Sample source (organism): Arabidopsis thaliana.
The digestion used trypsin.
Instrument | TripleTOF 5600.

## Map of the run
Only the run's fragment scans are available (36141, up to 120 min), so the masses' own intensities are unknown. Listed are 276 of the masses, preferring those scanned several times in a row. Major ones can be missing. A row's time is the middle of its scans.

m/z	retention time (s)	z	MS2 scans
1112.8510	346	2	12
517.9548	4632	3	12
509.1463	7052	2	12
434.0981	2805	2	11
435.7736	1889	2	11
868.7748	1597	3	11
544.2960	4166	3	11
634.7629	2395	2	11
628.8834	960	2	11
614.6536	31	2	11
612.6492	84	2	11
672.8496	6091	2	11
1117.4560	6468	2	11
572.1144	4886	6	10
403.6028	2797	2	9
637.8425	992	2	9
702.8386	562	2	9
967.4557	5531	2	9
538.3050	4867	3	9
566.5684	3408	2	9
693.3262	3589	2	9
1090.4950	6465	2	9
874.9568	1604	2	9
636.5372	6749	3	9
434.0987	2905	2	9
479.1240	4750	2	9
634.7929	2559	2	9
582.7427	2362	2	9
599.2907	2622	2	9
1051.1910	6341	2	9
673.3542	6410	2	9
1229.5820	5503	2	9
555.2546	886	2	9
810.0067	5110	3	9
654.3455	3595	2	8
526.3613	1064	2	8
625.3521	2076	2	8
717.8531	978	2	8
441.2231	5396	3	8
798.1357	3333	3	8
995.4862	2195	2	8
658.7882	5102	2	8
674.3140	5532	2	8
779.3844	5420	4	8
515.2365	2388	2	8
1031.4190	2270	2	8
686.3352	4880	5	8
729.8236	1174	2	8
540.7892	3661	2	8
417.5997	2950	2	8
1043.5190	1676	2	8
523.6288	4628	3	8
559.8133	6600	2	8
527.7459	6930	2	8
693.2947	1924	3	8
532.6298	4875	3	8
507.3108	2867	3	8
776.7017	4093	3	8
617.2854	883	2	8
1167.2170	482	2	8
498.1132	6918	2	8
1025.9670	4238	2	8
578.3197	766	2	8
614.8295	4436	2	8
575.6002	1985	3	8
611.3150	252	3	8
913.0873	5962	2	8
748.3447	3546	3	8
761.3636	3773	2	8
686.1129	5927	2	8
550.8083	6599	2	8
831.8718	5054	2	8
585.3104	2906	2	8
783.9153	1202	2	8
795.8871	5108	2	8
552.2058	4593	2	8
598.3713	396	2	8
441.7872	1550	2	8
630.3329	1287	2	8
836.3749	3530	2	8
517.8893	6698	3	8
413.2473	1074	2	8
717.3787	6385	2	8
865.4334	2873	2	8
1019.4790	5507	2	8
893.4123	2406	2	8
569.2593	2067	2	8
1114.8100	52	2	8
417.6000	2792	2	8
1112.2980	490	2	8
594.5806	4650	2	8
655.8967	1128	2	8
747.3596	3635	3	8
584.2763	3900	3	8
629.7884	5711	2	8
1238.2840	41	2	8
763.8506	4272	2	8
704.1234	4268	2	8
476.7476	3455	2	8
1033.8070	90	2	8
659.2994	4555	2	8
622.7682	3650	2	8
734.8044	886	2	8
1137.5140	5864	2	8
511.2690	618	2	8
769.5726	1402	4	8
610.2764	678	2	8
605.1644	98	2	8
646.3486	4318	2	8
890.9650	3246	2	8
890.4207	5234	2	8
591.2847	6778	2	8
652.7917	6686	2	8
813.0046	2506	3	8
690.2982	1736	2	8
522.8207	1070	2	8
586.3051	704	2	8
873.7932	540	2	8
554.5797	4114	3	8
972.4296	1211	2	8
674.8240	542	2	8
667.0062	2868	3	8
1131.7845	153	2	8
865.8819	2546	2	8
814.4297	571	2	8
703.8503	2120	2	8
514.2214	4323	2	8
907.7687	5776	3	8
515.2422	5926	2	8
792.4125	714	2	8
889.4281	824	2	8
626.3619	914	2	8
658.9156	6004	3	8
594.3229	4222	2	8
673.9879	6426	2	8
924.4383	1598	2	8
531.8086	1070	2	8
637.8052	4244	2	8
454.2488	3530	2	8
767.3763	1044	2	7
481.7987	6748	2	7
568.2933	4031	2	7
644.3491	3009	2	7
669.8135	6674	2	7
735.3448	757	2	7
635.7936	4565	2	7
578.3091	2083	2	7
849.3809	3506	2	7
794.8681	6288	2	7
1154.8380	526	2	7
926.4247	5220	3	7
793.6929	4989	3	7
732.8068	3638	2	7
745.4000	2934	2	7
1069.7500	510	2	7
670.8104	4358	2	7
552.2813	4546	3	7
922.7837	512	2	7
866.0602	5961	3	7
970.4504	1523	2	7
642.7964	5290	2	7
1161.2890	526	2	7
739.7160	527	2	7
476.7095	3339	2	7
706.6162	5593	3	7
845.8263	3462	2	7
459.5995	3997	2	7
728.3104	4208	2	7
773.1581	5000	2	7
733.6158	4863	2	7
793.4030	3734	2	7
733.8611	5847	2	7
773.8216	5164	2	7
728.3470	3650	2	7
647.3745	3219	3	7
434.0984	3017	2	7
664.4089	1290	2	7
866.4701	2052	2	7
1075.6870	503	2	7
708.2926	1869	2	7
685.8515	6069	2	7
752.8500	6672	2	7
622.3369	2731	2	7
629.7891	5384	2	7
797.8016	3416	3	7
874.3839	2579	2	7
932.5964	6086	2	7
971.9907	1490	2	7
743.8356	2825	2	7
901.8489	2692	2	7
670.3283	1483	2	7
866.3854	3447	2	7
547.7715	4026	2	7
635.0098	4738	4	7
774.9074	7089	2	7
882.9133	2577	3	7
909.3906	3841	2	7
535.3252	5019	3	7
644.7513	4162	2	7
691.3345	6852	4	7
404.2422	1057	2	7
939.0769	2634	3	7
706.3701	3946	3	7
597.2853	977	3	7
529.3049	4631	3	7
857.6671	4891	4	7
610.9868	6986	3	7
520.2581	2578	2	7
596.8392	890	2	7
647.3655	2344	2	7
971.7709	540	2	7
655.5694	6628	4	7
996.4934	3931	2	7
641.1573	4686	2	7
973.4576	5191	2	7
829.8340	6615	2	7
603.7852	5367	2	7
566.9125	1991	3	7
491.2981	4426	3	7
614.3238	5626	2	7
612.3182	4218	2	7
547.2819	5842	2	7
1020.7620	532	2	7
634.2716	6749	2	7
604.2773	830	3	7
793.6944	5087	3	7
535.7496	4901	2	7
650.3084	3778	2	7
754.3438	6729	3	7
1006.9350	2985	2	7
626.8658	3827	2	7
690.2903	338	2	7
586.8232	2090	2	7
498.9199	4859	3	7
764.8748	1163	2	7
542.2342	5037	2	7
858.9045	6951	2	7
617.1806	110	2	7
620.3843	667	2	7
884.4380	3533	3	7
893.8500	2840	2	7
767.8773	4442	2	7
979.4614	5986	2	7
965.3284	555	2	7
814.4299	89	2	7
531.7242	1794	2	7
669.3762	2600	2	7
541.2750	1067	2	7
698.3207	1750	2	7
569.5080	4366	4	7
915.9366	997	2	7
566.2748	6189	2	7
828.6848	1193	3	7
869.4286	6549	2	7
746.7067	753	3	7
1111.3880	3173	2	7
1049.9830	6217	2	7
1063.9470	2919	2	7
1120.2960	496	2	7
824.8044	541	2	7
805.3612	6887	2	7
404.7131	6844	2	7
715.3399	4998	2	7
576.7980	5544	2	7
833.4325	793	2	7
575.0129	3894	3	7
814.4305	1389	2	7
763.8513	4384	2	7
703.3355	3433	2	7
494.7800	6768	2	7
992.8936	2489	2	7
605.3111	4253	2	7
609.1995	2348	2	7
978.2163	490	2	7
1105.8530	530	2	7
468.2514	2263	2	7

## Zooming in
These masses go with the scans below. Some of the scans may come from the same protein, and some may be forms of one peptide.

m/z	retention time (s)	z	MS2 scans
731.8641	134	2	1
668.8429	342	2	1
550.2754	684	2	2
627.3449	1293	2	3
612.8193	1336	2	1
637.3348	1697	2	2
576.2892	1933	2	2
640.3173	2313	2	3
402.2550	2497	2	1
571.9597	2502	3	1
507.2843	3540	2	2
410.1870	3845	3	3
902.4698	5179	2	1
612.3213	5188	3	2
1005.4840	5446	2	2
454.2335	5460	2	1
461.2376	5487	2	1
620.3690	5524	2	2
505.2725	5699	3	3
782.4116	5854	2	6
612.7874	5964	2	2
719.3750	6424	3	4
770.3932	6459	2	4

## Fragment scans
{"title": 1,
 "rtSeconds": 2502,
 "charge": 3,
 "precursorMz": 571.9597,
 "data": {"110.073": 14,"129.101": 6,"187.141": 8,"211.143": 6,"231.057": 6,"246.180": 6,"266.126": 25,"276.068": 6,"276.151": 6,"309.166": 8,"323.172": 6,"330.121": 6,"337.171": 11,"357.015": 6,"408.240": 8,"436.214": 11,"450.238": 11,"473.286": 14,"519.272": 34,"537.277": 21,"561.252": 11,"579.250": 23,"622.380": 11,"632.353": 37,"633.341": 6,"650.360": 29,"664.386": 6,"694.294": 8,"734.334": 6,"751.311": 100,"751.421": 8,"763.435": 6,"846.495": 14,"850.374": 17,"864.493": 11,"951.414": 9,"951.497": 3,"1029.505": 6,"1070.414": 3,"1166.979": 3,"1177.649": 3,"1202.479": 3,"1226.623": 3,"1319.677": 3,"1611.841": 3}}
Ranked matches: {"AGHAVTILTVGDESSEK": 0.99}
Peaks accounted for:
110.073	immonium H
129.101	y1-H2O
266.126	b3
276.151	y2
473.286	b10-H2O++
519.272	b6-H2O
537.277	b6
561.252	y5-H2O
579.250	y5
632.353	b7-H2O
650.360	b7
694.294	y6
751.311	y7
763.435	b8
846.495	b9-H2O
850.374	y8
864.493	b9
951.414	y9

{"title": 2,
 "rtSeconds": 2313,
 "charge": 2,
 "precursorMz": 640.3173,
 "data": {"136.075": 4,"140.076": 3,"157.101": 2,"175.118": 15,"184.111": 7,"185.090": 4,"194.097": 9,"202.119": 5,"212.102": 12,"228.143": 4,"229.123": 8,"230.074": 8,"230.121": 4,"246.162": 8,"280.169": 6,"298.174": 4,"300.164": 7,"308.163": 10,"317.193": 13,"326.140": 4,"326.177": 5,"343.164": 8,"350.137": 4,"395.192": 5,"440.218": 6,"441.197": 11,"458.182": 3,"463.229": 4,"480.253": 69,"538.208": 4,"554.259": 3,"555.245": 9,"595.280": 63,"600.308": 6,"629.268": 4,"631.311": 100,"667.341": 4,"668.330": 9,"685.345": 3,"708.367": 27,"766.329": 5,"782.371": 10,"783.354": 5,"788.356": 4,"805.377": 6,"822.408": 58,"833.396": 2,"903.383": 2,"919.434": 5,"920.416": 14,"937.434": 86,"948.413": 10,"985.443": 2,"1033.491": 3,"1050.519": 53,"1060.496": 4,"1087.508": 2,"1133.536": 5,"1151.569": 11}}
Ranked matches: {"QTIDNLDYAAR": 0.99}
Peaks accounted for:
136.075	immonium Y
175.118	y1
202.119	a2
212.102	b2-H2O
228.143	y2-H2O
300.164	y3-NH3
317.193	y3
440.218	b4-H2O
441.197	b4-NH3
463.229	y4-NH3
480.253	y4
554.259	b5-H2O
555.245	b5-NH3
595.280	y5
631.311	precursor-H2O++
667.341	b6-H2O
668.330	b6-NH3
685.345	b6
708.367	y6
782.371	b7-H2O
783.354	b7-NH3
805.377	y7-NH3
822.408	y7
919.434	y8-H2O
920.416	y8-NH3
937.434	y8
1033.491	y9-NH3
1050.519	y9
1087.508	b10-H2O
1151.569	y10

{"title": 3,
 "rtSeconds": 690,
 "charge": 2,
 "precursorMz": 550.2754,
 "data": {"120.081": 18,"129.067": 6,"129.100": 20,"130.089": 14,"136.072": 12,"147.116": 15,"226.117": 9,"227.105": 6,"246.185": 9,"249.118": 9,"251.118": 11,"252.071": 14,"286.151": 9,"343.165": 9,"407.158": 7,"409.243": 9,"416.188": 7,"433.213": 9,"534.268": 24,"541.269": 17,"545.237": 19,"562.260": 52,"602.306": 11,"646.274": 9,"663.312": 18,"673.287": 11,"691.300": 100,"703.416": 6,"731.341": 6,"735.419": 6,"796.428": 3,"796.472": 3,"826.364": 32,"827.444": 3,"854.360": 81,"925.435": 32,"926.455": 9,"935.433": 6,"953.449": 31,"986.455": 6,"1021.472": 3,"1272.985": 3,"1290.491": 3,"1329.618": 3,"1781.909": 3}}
Ranked matches: {"ERFEEYVK": 0.99}
Peaks accounted for:
120.081	immonium F
246.185	y2
286.151	b2
409.243	y3
416.188	b3-NH3
433.213	b3
534.268	a4
541.269	precursor-H2O++
545.237	b4-NH3
562.260	b4
663.312	a5
673.287	b5-H2O
691.300	b5
826.364	a6
854.360	b6
925.435	a7
935.433	b7-H2O
953.449	b7

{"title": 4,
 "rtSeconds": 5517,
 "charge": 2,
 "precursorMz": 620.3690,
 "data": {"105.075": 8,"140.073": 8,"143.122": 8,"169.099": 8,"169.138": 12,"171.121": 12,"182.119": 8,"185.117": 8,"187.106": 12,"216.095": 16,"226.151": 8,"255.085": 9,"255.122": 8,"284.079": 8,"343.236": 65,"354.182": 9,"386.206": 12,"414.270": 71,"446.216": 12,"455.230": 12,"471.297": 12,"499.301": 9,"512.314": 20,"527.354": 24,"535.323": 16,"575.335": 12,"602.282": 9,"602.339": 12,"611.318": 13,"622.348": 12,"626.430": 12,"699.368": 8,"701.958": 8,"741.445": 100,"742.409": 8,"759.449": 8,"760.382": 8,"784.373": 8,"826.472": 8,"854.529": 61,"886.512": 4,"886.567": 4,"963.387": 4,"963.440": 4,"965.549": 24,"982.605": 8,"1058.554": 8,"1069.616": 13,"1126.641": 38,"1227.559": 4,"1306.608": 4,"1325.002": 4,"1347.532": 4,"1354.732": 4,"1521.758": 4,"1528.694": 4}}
Ranked matches: {"LGSQLDVLAPVK": 0.99}
Peaks accounted for:
169.099	internal AP
343.236	y3
386.206	b4
414.270	y4
527.354	y5
535.323	y10++
626.430	y6
741.445	y7
826.472	b8
854.529	y8
965.549	y9-NH3
982.605	y9
1069.616	y10
1126.641	y11

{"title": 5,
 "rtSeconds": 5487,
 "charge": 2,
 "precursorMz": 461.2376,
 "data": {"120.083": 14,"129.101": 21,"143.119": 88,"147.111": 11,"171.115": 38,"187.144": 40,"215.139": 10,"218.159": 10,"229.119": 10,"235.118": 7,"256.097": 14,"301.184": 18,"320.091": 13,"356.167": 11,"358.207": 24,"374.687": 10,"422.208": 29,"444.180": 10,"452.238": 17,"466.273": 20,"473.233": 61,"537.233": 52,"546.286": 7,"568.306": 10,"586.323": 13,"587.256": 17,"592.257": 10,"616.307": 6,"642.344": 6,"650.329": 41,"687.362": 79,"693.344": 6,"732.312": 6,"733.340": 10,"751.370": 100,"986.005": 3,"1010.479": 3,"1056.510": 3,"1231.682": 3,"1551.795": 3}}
Ranked matches: {"AVTLDGM(+15.99)AK": 0.80}
Peaks accounted for:
143.119	a2
147.111	y1
171.115	b2
187.144	internal TL-CO
215.139	internal TL
229.119	internal LD
320.091	internal DGM(+15.99)
358.207	y4-CH4SO
422.208	y4
452.238	precursor-H2O++
473.233	y5-CH4SO
537.233	y5
586.323	y6-CH4SO
650.329	y6
751.370	y7

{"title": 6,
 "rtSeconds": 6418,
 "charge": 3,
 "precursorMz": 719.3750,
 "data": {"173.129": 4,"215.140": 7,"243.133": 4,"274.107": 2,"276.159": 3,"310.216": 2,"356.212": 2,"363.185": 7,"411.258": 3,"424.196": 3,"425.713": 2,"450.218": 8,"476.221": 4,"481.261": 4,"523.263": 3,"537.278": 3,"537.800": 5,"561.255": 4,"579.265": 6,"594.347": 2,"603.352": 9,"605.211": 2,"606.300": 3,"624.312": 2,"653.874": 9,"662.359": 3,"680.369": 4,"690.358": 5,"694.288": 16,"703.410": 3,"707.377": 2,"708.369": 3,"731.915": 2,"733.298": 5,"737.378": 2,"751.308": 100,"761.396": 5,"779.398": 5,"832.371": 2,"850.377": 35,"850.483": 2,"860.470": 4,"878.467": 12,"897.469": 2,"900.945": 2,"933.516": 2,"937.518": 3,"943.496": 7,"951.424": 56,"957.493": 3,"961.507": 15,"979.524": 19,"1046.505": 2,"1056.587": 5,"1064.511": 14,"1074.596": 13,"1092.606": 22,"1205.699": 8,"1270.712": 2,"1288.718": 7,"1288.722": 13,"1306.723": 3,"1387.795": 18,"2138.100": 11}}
Compared with scan 1, this peptide measures about 442.25 Da heavier. The peaks in common include that scan's y5, y6, y7, y8 and y9. Shifted by that mass: scan 1's b3 to 708.369 (b7 here), b6 to 979.524 (b10 here), b7 to 1092.606 (b11 here), b8 to 1205.699 (b12 here), b9 to 1306.723 (b13 here).
Ranked matches: {"ELLSAGHAVTILTVGDESSEK": 0.99}
Peaks accounted for:
215.140	a2
243.133	b2
276.159	y2
356.212	b3
363.185	y3
450.218	y4
476.221	y9++
481.261	b10-H2O++
537.800	b11-H2O++
561.255	y5-H2O
579.265	y5
594.347	b12-H2O++
603.352	b12++
653.874	b13++
680.369	a7
690.358	b7-H2O
694.288	y6
703.410	b14++
708.369	b7
731.915	b15++
733.298	y7-H2O
751.308	y7
761.396	b8-H2O
779.398	b8
832.371	y8-H2O
850.377	y8
850.483	a9
860.470	b9-H2O
878.467	b9
897.469	b18++
900.945	y18++
951.424	y9
957.493	y19++
961.507	b10-H2O
979.524	b10
1046.505	y10-H2O
1064.511	y10
1074.596	b11-H2O
1092.606	b11
1205.699	b12
1288.722	b13-H2O
1306.723	b13
1387.795	b14-H2O

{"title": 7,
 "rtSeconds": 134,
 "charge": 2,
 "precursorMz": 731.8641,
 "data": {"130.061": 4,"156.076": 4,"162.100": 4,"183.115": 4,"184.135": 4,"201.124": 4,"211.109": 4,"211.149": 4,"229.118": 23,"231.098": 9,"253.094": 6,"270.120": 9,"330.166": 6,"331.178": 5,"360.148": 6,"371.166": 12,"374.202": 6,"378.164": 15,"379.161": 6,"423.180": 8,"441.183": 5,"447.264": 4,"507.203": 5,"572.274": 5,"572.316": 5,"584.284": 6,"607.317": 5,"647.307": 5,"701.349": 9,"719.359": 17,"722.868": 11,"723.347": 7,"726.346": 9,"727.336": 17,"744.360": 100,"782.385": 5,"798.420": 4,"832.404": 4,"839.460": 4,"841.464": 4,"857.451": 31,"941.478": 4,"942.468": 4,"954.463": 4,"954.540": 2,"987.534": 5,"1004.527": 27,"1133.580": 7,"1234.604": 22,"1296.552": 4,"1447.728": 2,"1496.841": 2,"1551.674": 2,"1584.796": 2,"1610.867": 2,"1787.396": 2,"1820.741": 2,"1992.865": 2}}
Ranked matches: {"VETEFLPLYTNH": 0.99}
Peaks accounted for:
156.076	y1
201.124	a2
211.109	b2-H2O
229.118	b2
231.098	internal ET
253.094	y2-NH3
270.120	y2
330.166	b3
371.166	y3
378.164	internal TEF
379.161	internal YTN
647.307	y5
701.349	b6-H2O
719.359	b6
722.868	precursor-H2O++
723.347	precursor-NH3++
726.346	y6-H2O
727.336	y6-NH3
744.360	y6
857.451	y7
1004.527	y8
1133.580	y9
1234.604	y10

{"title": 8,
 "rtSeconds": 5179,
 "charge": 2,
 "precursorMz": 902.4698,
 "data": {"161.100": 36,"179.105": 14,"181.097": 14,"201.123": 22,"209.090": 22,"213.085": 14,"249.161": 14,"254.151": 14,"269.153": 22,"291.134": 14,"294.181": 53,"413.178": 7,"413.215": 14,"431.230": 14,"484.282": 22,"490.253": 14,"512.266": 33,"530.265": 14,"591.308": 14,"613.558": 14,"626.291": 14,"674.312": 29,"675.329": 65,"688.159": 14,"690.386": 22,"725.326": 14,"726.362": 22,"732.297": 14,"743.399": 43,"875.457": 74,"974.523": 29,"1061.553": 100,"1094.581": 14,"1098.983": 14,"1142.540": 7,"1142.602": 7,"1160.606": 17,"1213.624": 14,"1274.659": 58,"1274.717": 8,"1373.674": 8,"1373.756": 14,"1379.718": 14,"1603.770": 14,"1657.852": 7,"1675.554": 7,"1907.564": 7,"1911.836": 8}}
Ranked matches: {"SLETVNVSVGQVTEVDK": 0.99}
Peaks accounted for:
201.123	b2
490.253	y4
512.266	b5-H2O
591.308	y5
726.362	b7-NH3
743.399	b7
875.457	y8
974.523	y9
1061.553	y10
1142.602	y11-H2O
1160.606	y11
1213.624	b12
1274.659	y12
1373.756	y13
1657.852	b16

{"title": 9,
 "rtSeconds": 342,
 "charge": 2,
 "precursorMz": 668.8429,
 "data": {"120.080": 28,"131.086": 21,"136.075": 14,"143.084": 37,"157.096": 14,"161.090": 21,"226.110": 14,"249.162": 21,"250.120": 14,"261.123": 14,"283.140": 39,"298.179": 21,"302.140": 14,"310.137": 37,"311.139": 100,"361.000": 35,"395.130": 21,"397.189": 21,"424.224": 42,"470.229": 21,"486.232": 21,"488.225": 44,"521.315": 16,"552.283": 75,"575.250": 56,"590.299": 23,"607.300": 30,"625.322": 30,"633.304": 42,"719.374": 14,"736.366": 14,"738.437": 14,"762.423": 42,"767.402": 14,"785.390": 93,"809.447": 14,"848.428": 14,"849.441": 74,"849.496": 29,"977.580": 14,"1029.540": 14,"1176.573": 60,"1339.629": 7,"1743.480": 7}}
Ranked matches: {"FYIQPLSPTEAA": 0.99}
Peaks accounted for:
120.080	immonium F
136.075	immonium Y
161.090	y2
283.140	a2
311.139	b2
424.224	b3
470.229	y5-H2O
488.225	y5
552.283	b4
762.423	b6
767.402	y8-H2O
785.390	y8
849.441	b7
1029.540	b9-H2O
1176.573	b10

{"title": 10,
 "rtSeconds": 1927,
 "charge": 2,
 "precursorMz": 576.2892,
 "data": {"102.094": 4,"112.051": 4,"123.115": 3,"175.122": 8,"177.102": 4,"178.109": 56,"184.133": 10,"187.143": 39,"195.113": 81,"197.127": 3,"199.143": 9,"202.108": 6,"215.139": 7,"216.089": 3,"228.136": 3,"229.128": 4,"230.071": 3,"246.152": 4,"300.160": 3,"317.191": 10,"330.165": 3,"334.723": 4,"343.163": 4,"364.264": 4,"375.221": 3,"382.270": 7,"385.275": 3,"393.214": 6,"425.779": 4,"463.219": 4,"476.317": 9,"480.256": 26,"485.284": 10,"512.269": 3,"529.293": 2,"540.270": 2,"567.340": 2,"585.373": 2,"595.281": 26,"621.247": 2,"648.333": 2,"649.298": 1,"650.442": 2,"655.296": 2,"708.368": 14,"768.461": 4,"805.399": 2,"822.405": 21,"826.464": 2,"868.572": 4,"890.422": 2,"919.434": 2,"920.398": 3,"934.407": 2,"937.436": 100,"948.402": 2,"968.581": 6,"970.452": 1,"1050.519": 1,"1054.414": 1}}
Compared with scan 2, this peptide measures about 128.06 Da lighter. The peaks in common include scan 2's y1, y3, y4, y5, y6, y7, y8 and y9.
Ranked matches: {"TIDNLDYAAR": 0.99}
Peaks accounted for:
175.122	y1
187.143	a2
197.127	b2-H2O
215.139	b2
228.136	internal NL
229.128	y2-NH3
246.152	y2
317.191	y3
330.165	b3
343.163	internal IDN
463.219	internal LDYA
480.256	y4
540.270	b5-NH3
595.281	y5
655.296	b6-NH3
708.368	y6
822.405	y7
919.434	y8-H2O
920.398	y8-NH3
937.436	y8
1050.519	y9

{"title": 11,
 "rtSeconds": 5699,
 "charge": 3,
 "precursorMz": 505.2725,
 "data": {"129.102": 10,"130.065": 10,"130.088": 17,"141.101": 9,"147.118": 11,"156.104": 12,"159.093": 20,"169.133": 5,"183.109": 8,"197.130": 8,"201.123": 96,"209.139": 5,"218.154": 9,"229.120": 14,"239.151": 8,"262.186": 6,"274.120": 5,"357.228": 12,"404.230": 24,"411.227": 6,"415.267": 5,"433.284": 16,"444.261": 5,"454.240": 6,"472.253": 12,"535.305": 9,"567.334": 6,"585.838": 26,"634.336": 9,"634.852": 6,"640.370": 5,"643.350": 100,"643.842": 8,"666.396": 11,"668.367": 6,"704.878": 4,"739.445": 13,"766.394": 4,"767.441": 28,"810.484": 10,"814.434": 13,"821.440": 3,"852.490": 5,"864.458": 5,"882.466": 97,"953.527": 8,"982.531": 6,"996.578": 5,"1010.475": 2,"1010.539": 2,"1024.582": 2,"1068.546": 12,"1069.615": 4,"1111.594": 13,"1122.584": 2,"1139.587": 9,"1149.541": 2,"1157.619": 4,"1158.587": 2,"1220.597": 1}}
Ranked matches: {"DLDTVRPVVDWAK": 0.99}
Peaks accounted for:
129.102	y1-H2O
130.088	y1-NH3
159.093	immonium W
169.133	internal PV-CO
197.130	internal PV
201.123	a2
218.154	y2
229.120	b2
357.228	internal TVR
404.230	y3
411.227	internal PVVD
472.253	internal DTVR
535.305	y9++
585.838	y10++
634.336	y11-H2O++
643.350	y11++
814.434	y7
953.527	y8-NH3
1069.615	y9

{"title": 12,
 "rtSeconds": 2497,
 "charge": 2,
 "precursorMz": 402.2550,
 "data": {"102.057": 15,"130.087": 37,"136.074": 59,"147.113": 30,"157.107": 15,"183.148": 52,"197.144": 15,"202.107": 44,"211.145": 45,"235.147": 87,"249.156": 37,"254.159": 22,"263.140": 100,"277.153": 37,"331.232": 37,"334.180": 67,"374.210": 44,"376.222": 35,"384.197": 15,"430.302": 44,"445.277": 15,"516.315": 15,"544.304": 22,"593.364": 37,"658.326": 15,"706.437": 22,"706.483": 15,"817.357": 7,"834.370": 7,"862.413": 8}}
Ranked matches: {"PIYVAIK": 0.99}
Peaks accounted for:
130.087	y1-NH3
136.074	immonium Y
147.113	y1
183.148	a2
211.145	b2
263.140	internal YV
277.153	internal IY
331.232	y3
374.210	b3
376.222	internal IYV
430.302	y4
516.315	a5
544.304	b5
593.364	y5
706.437	y6

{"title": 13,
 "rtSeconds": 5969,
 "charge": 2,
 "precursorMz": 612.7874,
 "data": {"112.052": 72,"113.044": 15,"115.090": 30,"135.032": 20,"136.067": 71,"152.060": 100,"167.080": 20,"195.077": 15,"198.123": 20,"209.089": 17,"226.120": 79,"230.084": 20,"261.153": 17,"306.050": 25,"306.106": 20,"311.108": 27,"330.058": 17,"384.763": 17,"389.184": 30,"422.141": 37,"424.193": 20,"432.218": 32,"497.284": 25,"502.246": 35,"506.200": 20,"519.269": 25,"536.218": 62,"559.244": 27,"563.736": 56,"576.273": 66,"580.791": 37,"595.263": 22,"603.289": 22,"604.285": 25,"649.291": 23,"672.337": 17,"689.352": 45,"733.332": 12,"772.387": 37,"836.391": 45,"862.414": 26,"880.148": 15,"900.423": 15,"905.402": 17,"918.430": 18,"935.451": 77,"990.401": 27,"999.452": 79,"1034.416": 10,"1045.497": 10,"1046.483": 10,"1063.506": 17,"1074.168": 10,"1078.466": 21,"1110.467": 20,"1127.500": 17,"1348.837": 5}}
Ranked matches: {"PQYM(+15.99)IGSGNNK": 0.99}
Peaks accounted for:
198.123	a2
209.089	b2-NH3
226.120	b2
261.153	y2
389.184	b3
432.218	y4
536.218	b4
559.244	y6-NH3
576.273	y6
604.285	precursor-NH3++
649.291	b5
672.337	y7-NH3
689.352	y7
772.387	y8-CH4SO
836.391	y8
900.423	b9-CH4SO
935.451	y9-CH4SO
999.452	y9
1063.506	y10-CH4SO
1078.466	b10
1110.467	y10-NH3
1127.500	y10

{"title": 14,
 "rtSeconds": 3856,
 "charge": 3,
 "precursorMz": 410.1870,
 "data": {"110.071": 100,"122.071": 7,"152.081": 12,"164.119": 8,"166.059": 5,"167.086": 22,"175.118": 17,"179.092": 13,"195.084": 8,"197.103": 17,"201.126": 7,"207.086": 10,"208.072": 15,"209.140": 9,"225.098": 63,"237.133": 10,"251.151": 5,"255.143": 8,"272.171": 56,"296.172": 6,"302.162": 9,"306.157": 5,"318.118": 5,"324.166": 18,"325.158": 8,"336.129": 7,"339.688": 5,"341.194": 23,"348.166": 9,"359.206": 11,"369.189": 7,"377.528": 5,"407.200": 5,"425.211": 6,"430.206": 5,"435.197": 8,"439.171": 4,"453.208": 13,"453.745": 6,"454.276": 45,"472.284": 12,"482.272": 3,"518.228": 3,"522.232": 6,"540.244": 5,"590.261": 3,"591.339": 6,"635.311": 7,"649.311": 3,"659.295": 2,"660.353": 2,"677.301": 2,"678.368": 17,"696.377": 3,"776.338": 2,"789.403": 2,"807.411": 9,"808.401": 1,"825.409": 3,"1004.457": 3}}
Ranked matches: {"SHVESHIS(+79.97)PR": 0.99}
Peaks accounted for:
110.071	immonium H
175.118	y1
197.103	a2
207.086	b2-H2O
209.140	internal HV-CO
225.098	b2
237.133	internal HV
251.151	internal HI
255.143	y2-NH3
272.171	y2
296.172	a3
306.157	b3-H2O
324.166	b3
339.688	y6-H3PO4++
341.194	y3-H3PO4
377.528	precursor-H3PO4+++
425.211	a4
430.206	b8-H3PO4++
435.197	b4-H2O
439.171	y3
453.208	b4
453.745	y8-H3PO4++
454.276	y4-H3PO4
522.232	b5-H2O
540.244	b5
591.339	y5-H3PO4
659.295	b6-H2O
677.301	b6
678.368	y6-H3PO4
776.338	y6
807.411	y7-H3PO4
1004.457	y8

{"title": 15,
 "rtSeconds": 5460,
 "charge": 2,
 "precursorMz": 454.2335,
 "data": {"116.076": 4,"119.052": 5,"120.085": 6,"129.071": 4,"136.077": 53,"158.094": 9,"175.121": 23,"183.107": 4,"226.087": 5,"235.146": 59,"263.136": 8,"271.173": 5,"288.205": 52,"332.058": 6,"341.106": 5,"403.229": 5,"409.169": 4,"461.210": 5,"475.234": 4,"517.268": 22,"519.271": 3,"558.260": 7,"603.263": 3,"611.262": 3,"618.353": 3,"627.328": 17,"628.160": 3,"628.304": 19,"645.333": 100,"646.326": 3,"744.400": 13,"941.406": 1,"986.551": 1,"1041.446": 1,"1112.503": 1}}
Ranked matches: {"YVQNDLR": 0.99}
Peaks accounted for:
136.077	immonium Y
158.094	y1-NH3
175.121	y1
235.146	a2
263.136	b2
271.173	y2-NH3
288.205	y2
403.229	y3
517.268	y4
627.328	y5-H2O
628.304	y5-NH3
645.333	y5
744.400	y6

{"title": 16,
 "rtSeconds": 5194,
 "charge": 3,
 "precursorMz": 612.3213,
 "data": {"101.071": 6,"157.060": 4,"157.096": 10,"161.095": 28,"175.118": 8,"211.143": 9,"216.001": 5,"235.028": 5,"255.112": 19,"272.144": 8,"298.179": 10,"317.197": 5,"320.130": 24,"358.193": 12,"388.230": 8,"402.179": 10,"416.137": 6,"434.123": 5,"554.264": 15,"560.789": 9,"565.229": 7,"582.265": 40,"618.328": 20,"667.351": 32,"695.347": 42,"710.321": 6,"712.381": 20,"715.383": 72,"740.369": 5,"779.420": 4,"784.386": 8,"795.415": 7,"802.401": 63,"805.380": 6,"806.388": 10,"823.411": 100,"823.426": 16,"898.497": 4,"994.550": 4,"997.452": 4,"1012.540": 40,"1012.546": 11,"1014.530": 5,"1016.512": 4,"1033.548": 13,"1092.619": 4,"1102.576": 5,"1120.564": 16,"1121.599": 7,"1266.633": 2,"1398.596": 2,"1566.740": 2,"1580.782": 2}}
Ranked matches: {"DRFYIQPLSPTEAAAR": 0.99}
Peaks accounted for:
101.071	immonium Q
175.118	y1
211.143	internal PL
255.112	b2-NH3
317.197	y3
358.193	y7++
388.230	y4
402.179	b3-NH3
560.789	b9++
565.229	b4-NH3
582.265	b4
618.328	y6
695.347	b5
715.383	y7
784.386	y8-H2O
795.415	b14++
802.401	y8
806.388	b6-NH3
823.411	b6
994.550	y10-H2O
1012.540	y10
1016.512	b8-NH3
1033.548	b8
1102.576	b9-H2O
1120.564	b9

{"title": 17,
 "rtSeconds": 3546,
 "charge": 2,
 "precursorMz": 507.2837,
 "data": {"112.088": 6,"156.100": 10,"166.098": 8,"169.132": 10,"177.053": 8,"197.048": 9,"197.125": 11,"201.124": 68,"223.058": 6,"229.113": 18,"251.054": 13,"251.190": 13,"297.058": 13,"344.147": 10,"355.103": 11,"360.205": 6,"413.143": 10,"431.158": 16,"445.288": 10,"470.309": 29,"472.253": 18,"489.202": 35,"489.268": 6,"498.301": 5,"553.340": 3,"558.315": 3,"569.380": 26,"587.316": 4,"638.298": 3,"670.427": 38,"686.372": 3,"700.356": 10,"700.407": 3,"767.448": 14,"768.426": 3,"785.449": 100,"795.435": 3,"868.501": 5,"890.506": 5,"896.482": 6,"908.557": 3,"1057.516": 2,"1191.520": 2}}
Ranked matches: {"DLDTVRPVV": 0.99}
Peaks accounted for:
112.088	immonium R-NH3
201.124	a2
344.147	b3
470.309	y4
472.253	internal DTVR
569.380	y5
670.427	y6
700.356	b6
767.448	y7-H2O
768.426	y7-NH3
785.449	y7
896.482	b8

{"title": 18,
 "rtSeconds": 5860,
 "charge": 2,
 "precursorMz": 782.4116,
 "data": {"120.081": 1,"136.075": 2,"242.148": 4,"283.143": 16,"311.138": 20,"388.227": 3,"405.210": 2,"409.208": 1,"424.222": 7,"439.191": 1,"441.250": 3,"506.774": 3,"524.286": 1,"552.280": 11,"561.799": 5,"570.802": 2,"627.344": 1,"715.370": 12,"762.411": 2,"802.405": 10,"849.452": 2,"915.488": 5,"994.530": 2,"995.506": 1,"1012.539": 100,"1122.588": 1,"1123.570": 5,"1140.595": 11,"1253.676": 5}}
Compared with scan 9, this peptide measures about 227.14 Da heavier. Shared peaks include that scan's b2, b3, b4, b6 and b7. Moved by the same mass: that scan's y2 to 388.227 (y4 here), y5 to 715.370 (y7 here), y8 to 1012.539 (y10 here).
Ranked matches: {"FYIQPLSPTEAAAR": 0.99}
Peaks accounted for:
120.081	immonium F
136.075	immonium Y
242.148	internal IQ
283.143	a2
311.138	b2
388.227	y4
405.210	internal YIQ
424.222	b3
506.774	y10++
524.286	a4
552.280	b4
561.799	y11-H2O++
570.802	y11++
627.344	y12++
715.370	y7
762.411	b6
802.405	y8
849.452	b7
915.488	y9
994.530	y10-H2O
995.506	y10-NH3
1012.539	y10
1122.588	y11-H2O
1123.570	y11-NH3
1140.595	y11
1253.676	y12

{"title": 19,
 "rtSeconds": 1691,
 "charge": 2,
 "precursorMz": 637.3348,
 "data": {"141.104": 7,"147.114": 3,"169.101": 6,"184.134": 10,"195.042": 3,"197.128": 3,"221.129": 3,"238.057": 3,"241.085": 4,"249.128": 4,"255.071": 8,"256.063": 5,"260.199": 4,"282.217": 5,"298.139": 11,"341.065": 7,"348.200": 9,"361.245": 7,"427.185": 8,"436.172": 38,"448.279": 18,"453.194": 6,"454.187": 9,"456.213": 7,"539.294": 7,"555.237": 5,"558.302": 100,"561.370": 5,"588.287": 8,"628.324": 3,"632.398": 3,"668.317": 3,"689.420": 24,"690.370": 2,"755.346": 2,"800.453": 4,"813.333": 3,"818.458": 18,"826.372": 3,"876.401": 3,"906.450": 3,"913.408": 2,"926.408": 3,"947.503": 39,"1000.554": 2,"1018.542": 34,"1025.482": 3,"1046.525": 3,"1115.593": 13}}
Ranked matches: {"SAPAEEGAISTLK": 0.99}
Peaks accounted for:
147.114	y1
260.199	y2
298.139	internal PAE
361.245	y3
427.185	internal PAEE
448.279	y4
456.213	b5
555.237	internal PAEEGA
558.302	y11++
561.370	y5
628.324	precursor-H2O++
632.398	y6
689.420	y7
800.453	y8-H2O
818.458	y8
913.408	b10
947.503	y9
1018.542	y10
1115.593	y11

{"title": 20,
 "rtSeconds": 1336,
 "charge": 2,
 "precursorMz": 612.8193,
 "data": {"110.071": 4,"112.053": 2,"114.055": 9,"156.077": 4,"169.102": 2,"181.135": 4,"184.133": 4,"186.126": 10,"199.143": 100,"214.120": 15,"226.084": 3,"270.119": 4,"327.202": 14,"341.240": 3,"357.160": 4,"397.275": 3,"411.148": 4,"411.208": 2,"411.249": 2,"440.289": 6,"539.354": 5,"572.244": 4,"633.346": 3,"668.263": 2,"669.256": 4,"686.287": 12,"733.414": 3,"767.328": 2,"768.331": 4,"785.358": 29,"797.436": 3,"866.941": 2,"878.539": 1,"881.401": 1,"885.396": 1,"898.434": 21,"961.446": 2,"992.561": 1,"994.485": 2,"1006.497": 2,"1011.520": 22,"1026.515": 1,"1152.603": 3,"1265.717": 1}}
Ranked matches: {"NVLIVNTNSGGH": 0.99}
Peaks accounted for:
110.071	immonium H
156.077	y1
186.126	a2
214.120	b2
270.119	y3
327.202	b3
440.289	b4
539.354	b5
572.244	y6
668.263	y7-H2O
669.256	y7-NH3
686.287	y7
767.328	y8-H2O
768.331	y8-NH3
785.358	y8
881.401	y9-NH3
898.434	y9
994.485	y10-NH3
1011.520	y10

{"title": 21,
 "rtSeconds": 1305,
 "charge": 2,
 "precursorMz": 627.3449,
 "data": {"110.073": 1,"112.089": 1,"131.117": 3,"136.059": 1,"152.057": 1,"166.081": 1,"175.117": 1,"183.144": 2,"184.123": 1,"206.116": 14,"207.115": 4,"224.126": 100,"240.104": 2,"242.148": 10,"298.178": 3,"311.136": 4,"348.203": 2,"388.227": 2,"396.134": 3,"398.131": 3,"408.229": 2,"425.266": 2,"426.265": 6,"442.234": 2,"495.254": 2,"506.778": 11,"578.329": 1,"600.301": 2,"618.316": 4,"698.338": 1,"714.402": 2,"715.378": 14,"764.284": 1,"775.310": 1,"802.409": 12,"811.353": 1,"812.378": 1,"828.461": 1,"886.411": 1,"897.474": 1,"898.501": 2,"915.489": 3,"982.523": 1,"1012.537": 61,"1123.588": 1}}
Compared with scan 18, this peptide measures about 310.13 Da lighter. Recurring here: that scan's y4, y7, y8, y9, y10 and y10++. Shifted by that mass: scan 18's b4 to 242.148 (b2 here).
Ranked matches: {"IQPLSPTEAAAR": 0.99}
Peaks accounted for:
175.117	y1
242.148	b2
388.227	y4
506.778	y10++
600.301	y6-H2O
618.316	y6
698.338	y7-NH3
715.378	y7
802.409	y8
897.474	y9-H2O
915.489	y9
1012.537	y10
1123.588	y11-NH3

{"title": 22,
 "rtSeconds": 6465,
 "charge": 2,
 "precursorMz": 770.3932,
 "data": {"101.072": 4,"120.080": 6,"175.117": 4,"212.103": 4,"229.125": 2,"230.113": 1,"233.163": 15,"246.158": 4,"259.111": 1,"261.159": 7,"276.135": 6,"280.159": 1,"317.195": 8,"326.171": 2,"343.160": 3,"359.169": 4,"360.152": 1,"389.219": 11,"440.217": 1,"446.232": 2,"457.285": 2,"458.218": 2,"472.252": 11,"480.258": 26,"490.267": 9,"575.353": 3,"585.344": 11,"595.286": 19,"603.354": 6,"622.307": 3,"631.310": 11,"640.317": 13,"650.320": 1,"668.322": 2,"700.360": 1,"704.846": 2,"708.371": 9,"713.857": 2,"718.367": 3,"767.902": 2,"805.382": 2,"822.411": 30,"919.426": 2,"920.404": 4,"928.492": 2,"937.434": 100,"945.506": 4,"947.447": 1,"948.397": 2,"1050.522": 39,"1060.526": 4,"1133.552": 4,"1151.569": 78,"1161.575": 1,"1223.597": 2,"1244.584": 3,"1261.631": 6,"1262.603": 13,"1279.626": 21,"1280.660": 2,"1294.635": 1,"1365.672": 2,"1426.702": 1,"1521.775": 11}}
Relative to scan 2, this peptide measures about 260.15 Da heavier. Shared peaks include scan 2's y3, y4, y5, y6, y7, y8, y9 and y10. Shifted by that mass: that scan's b6 to 945.506 (b8 here).
Ranked matches: {"LFQTIDNLDYAAR": 0.99}
Peaks accounted for:
101.072	immonium Q
120.080	immonium F
175.117	y1
212.103	internal QT-H2O
229.125	y2-NH3
230.113	internal QT
233.163	a2
246.158	y2
261.159	b2
276.135	internal FQ
317.195	y3
343.160	internal IDN
389.219	b3
472.252	b4-H2O
480.258	y4
490.267	b4
575.353	a5
585.344	b5-H2O
595.286	y5
603.354	b5
631.310	y11-H2O++
640.317	y11++
700.360	b6-H2O
704.846	y12-H2O++
708.371	y6
713.857	y12++
718.367	b6
805.382	y7-NH3
822.411	y7
919.426	y8-H2O
920.404	y8-NH3
928.492	b8-NH3
937.434	y8
945.506	b8
1050.522	y9
1060.526	b9
1133.552	y10-H2O
1151.569	y10
1223.597	b10
1261.631	y11-H2O
1262.603	y11-NH3
1279.626	y11
1294.635	b11
1365.672	b12
1426.702	y12

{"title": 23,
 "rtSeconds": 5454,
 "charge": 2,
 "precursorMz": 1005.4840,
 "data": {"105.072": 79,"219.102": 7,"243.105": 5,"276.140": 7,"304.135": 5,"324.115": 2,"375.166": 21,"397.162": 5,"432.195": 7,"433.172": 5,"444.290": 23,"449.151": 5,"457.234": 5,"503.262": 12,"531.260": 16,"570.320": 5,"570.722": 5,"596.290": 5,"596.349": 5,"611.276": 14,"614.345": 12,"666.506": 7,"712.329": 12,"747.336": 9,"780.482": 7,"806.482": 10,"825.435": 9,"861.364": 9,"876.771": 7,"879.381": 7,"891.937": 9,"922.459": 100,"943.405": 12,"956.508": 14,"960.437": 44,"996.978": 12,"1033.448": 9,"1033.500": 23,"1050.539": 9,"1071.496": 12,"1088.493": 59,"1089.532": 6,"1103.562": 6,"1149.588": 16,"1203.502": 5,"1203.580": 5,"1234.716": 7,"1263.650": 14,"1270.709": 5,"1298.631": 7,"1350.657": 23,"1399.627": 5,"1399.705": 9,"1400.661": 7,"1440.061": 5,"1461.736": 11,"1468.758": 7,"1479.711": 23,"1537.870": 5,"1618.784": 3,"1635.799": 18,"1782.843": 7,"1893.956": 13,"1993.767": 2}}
Ranked matches: {"NIM(+15.99)GVESNVQPLTS(+79.97)PLSK": 0.85, "NIM(+15.99)GVESNVQPLTSPLS(+79.97)K": 0.10}
Peaks accounted for (best match):
304.135	internal M(+15.99)GV
375.166	b3
432.195	b4
433.172	internal M(+15.99)GVE
444.290	y4
503.262	a5
531.260	b5
611.276	y5
614.345	y6-H3PO4
712.329	y6
747.336	b7
861.364	b8
891.937	y16++
922.459	y8
943.405	b9-NH3
956.508	precursor-H3PO4++
960.437	b9
996.978	precursor-NH3++
1033.500	y9-NH3
1050.539	y9
1071.496	b10-NH3
1088.493	b10
1149.588	y10
1263.650	y11
1298.631	b12
1350.657	y12
1399.705	b13
1479.711	y13
1618.784	y15-NH3
1635.799	y15
1782.843	y16

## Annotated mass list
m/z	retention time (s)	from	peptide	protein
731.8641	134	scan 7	VETEFLPLYTNH	KAB1
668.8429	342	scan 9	FYIQPLSPTEAA	PSBQ2
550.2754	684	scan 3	ERFEEYVK	CSP41A
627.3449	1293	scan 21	IQPLSPTEAAAR	PSBQ2
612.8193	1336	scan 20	NVLIVNTNSGGH	CSP41A
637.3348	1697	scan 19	SAPAEEGAISTLK	At1g09640
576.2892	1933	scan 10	TIDNLDYAAR	PSBQ2
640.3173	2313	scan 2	QTIDNLDYAAR	PSBQ2
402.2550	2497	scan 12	PIYVAIK	MP3
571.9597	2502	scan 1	AGHAVTILTVGDESSEK	CSP41A
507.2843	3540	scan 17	DLDTVRPVV	CSP41A
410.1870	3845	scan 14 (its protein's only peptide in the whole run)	SHVESHIS(+79.97)PR	JOX2 (or a close relative) (rests on one peptide)
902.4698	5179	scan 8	SLETVNVSVGQVTEVDK	At3g02730
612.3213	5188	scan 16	DRFYIQPLSPTEAAAR	PSBQ2
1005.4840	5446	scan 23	NIM(+15.99)GVESNVQPLTS(+79.97)PLSK (site uncertain)	Similarity to transcription regulator (Q9FK48)
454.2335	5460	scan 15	YVQNDLR	PSBQ2 (or a close relative)
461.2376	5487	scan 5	AVTLDGM(+15.99)AK (uncertain)	CSP41A, if the peptide is right
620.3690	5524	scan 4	LGSQLDVLAPVK	RPL13AA (or a close relative)
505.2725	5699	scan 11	DLDTVRPVVDWAK	CSP41A
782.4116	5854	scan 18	FYIQPLSPTEAAAR	PSBQ2
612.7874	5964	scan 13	PQYM(+15.99)IGSGNNK	CSP41A
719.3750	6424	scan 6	ELLSAGHAVTILTVGDESSEK	CSP41A
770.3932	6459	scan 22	LFQTIDNLDYAAR	PSBQ2

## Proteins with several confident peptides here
- Scans 1, 3, 6, 11, 13, 17 and 20: 7 peptides of Chloroplast stem-loop binding protein of 41 kDa a, chloroplastic (CSP41A, Q9LYA9). These scans cover residues 81-92, 102-122, 168-180, 235-245 and 373-380 of its 406 residues. Scan 5 may belong here too.
- Scans 2, 9, 10, 15, 16, 18, 21 and 22: 8 peptides of Oxygen-evolving enhancer protein 3-2, chloroplastic (PSBQ2, Q41932). These scans cover residues 117-132, 154-160 and 192-204 of its 230 residues. 1 of the peptides could also come from a close relative.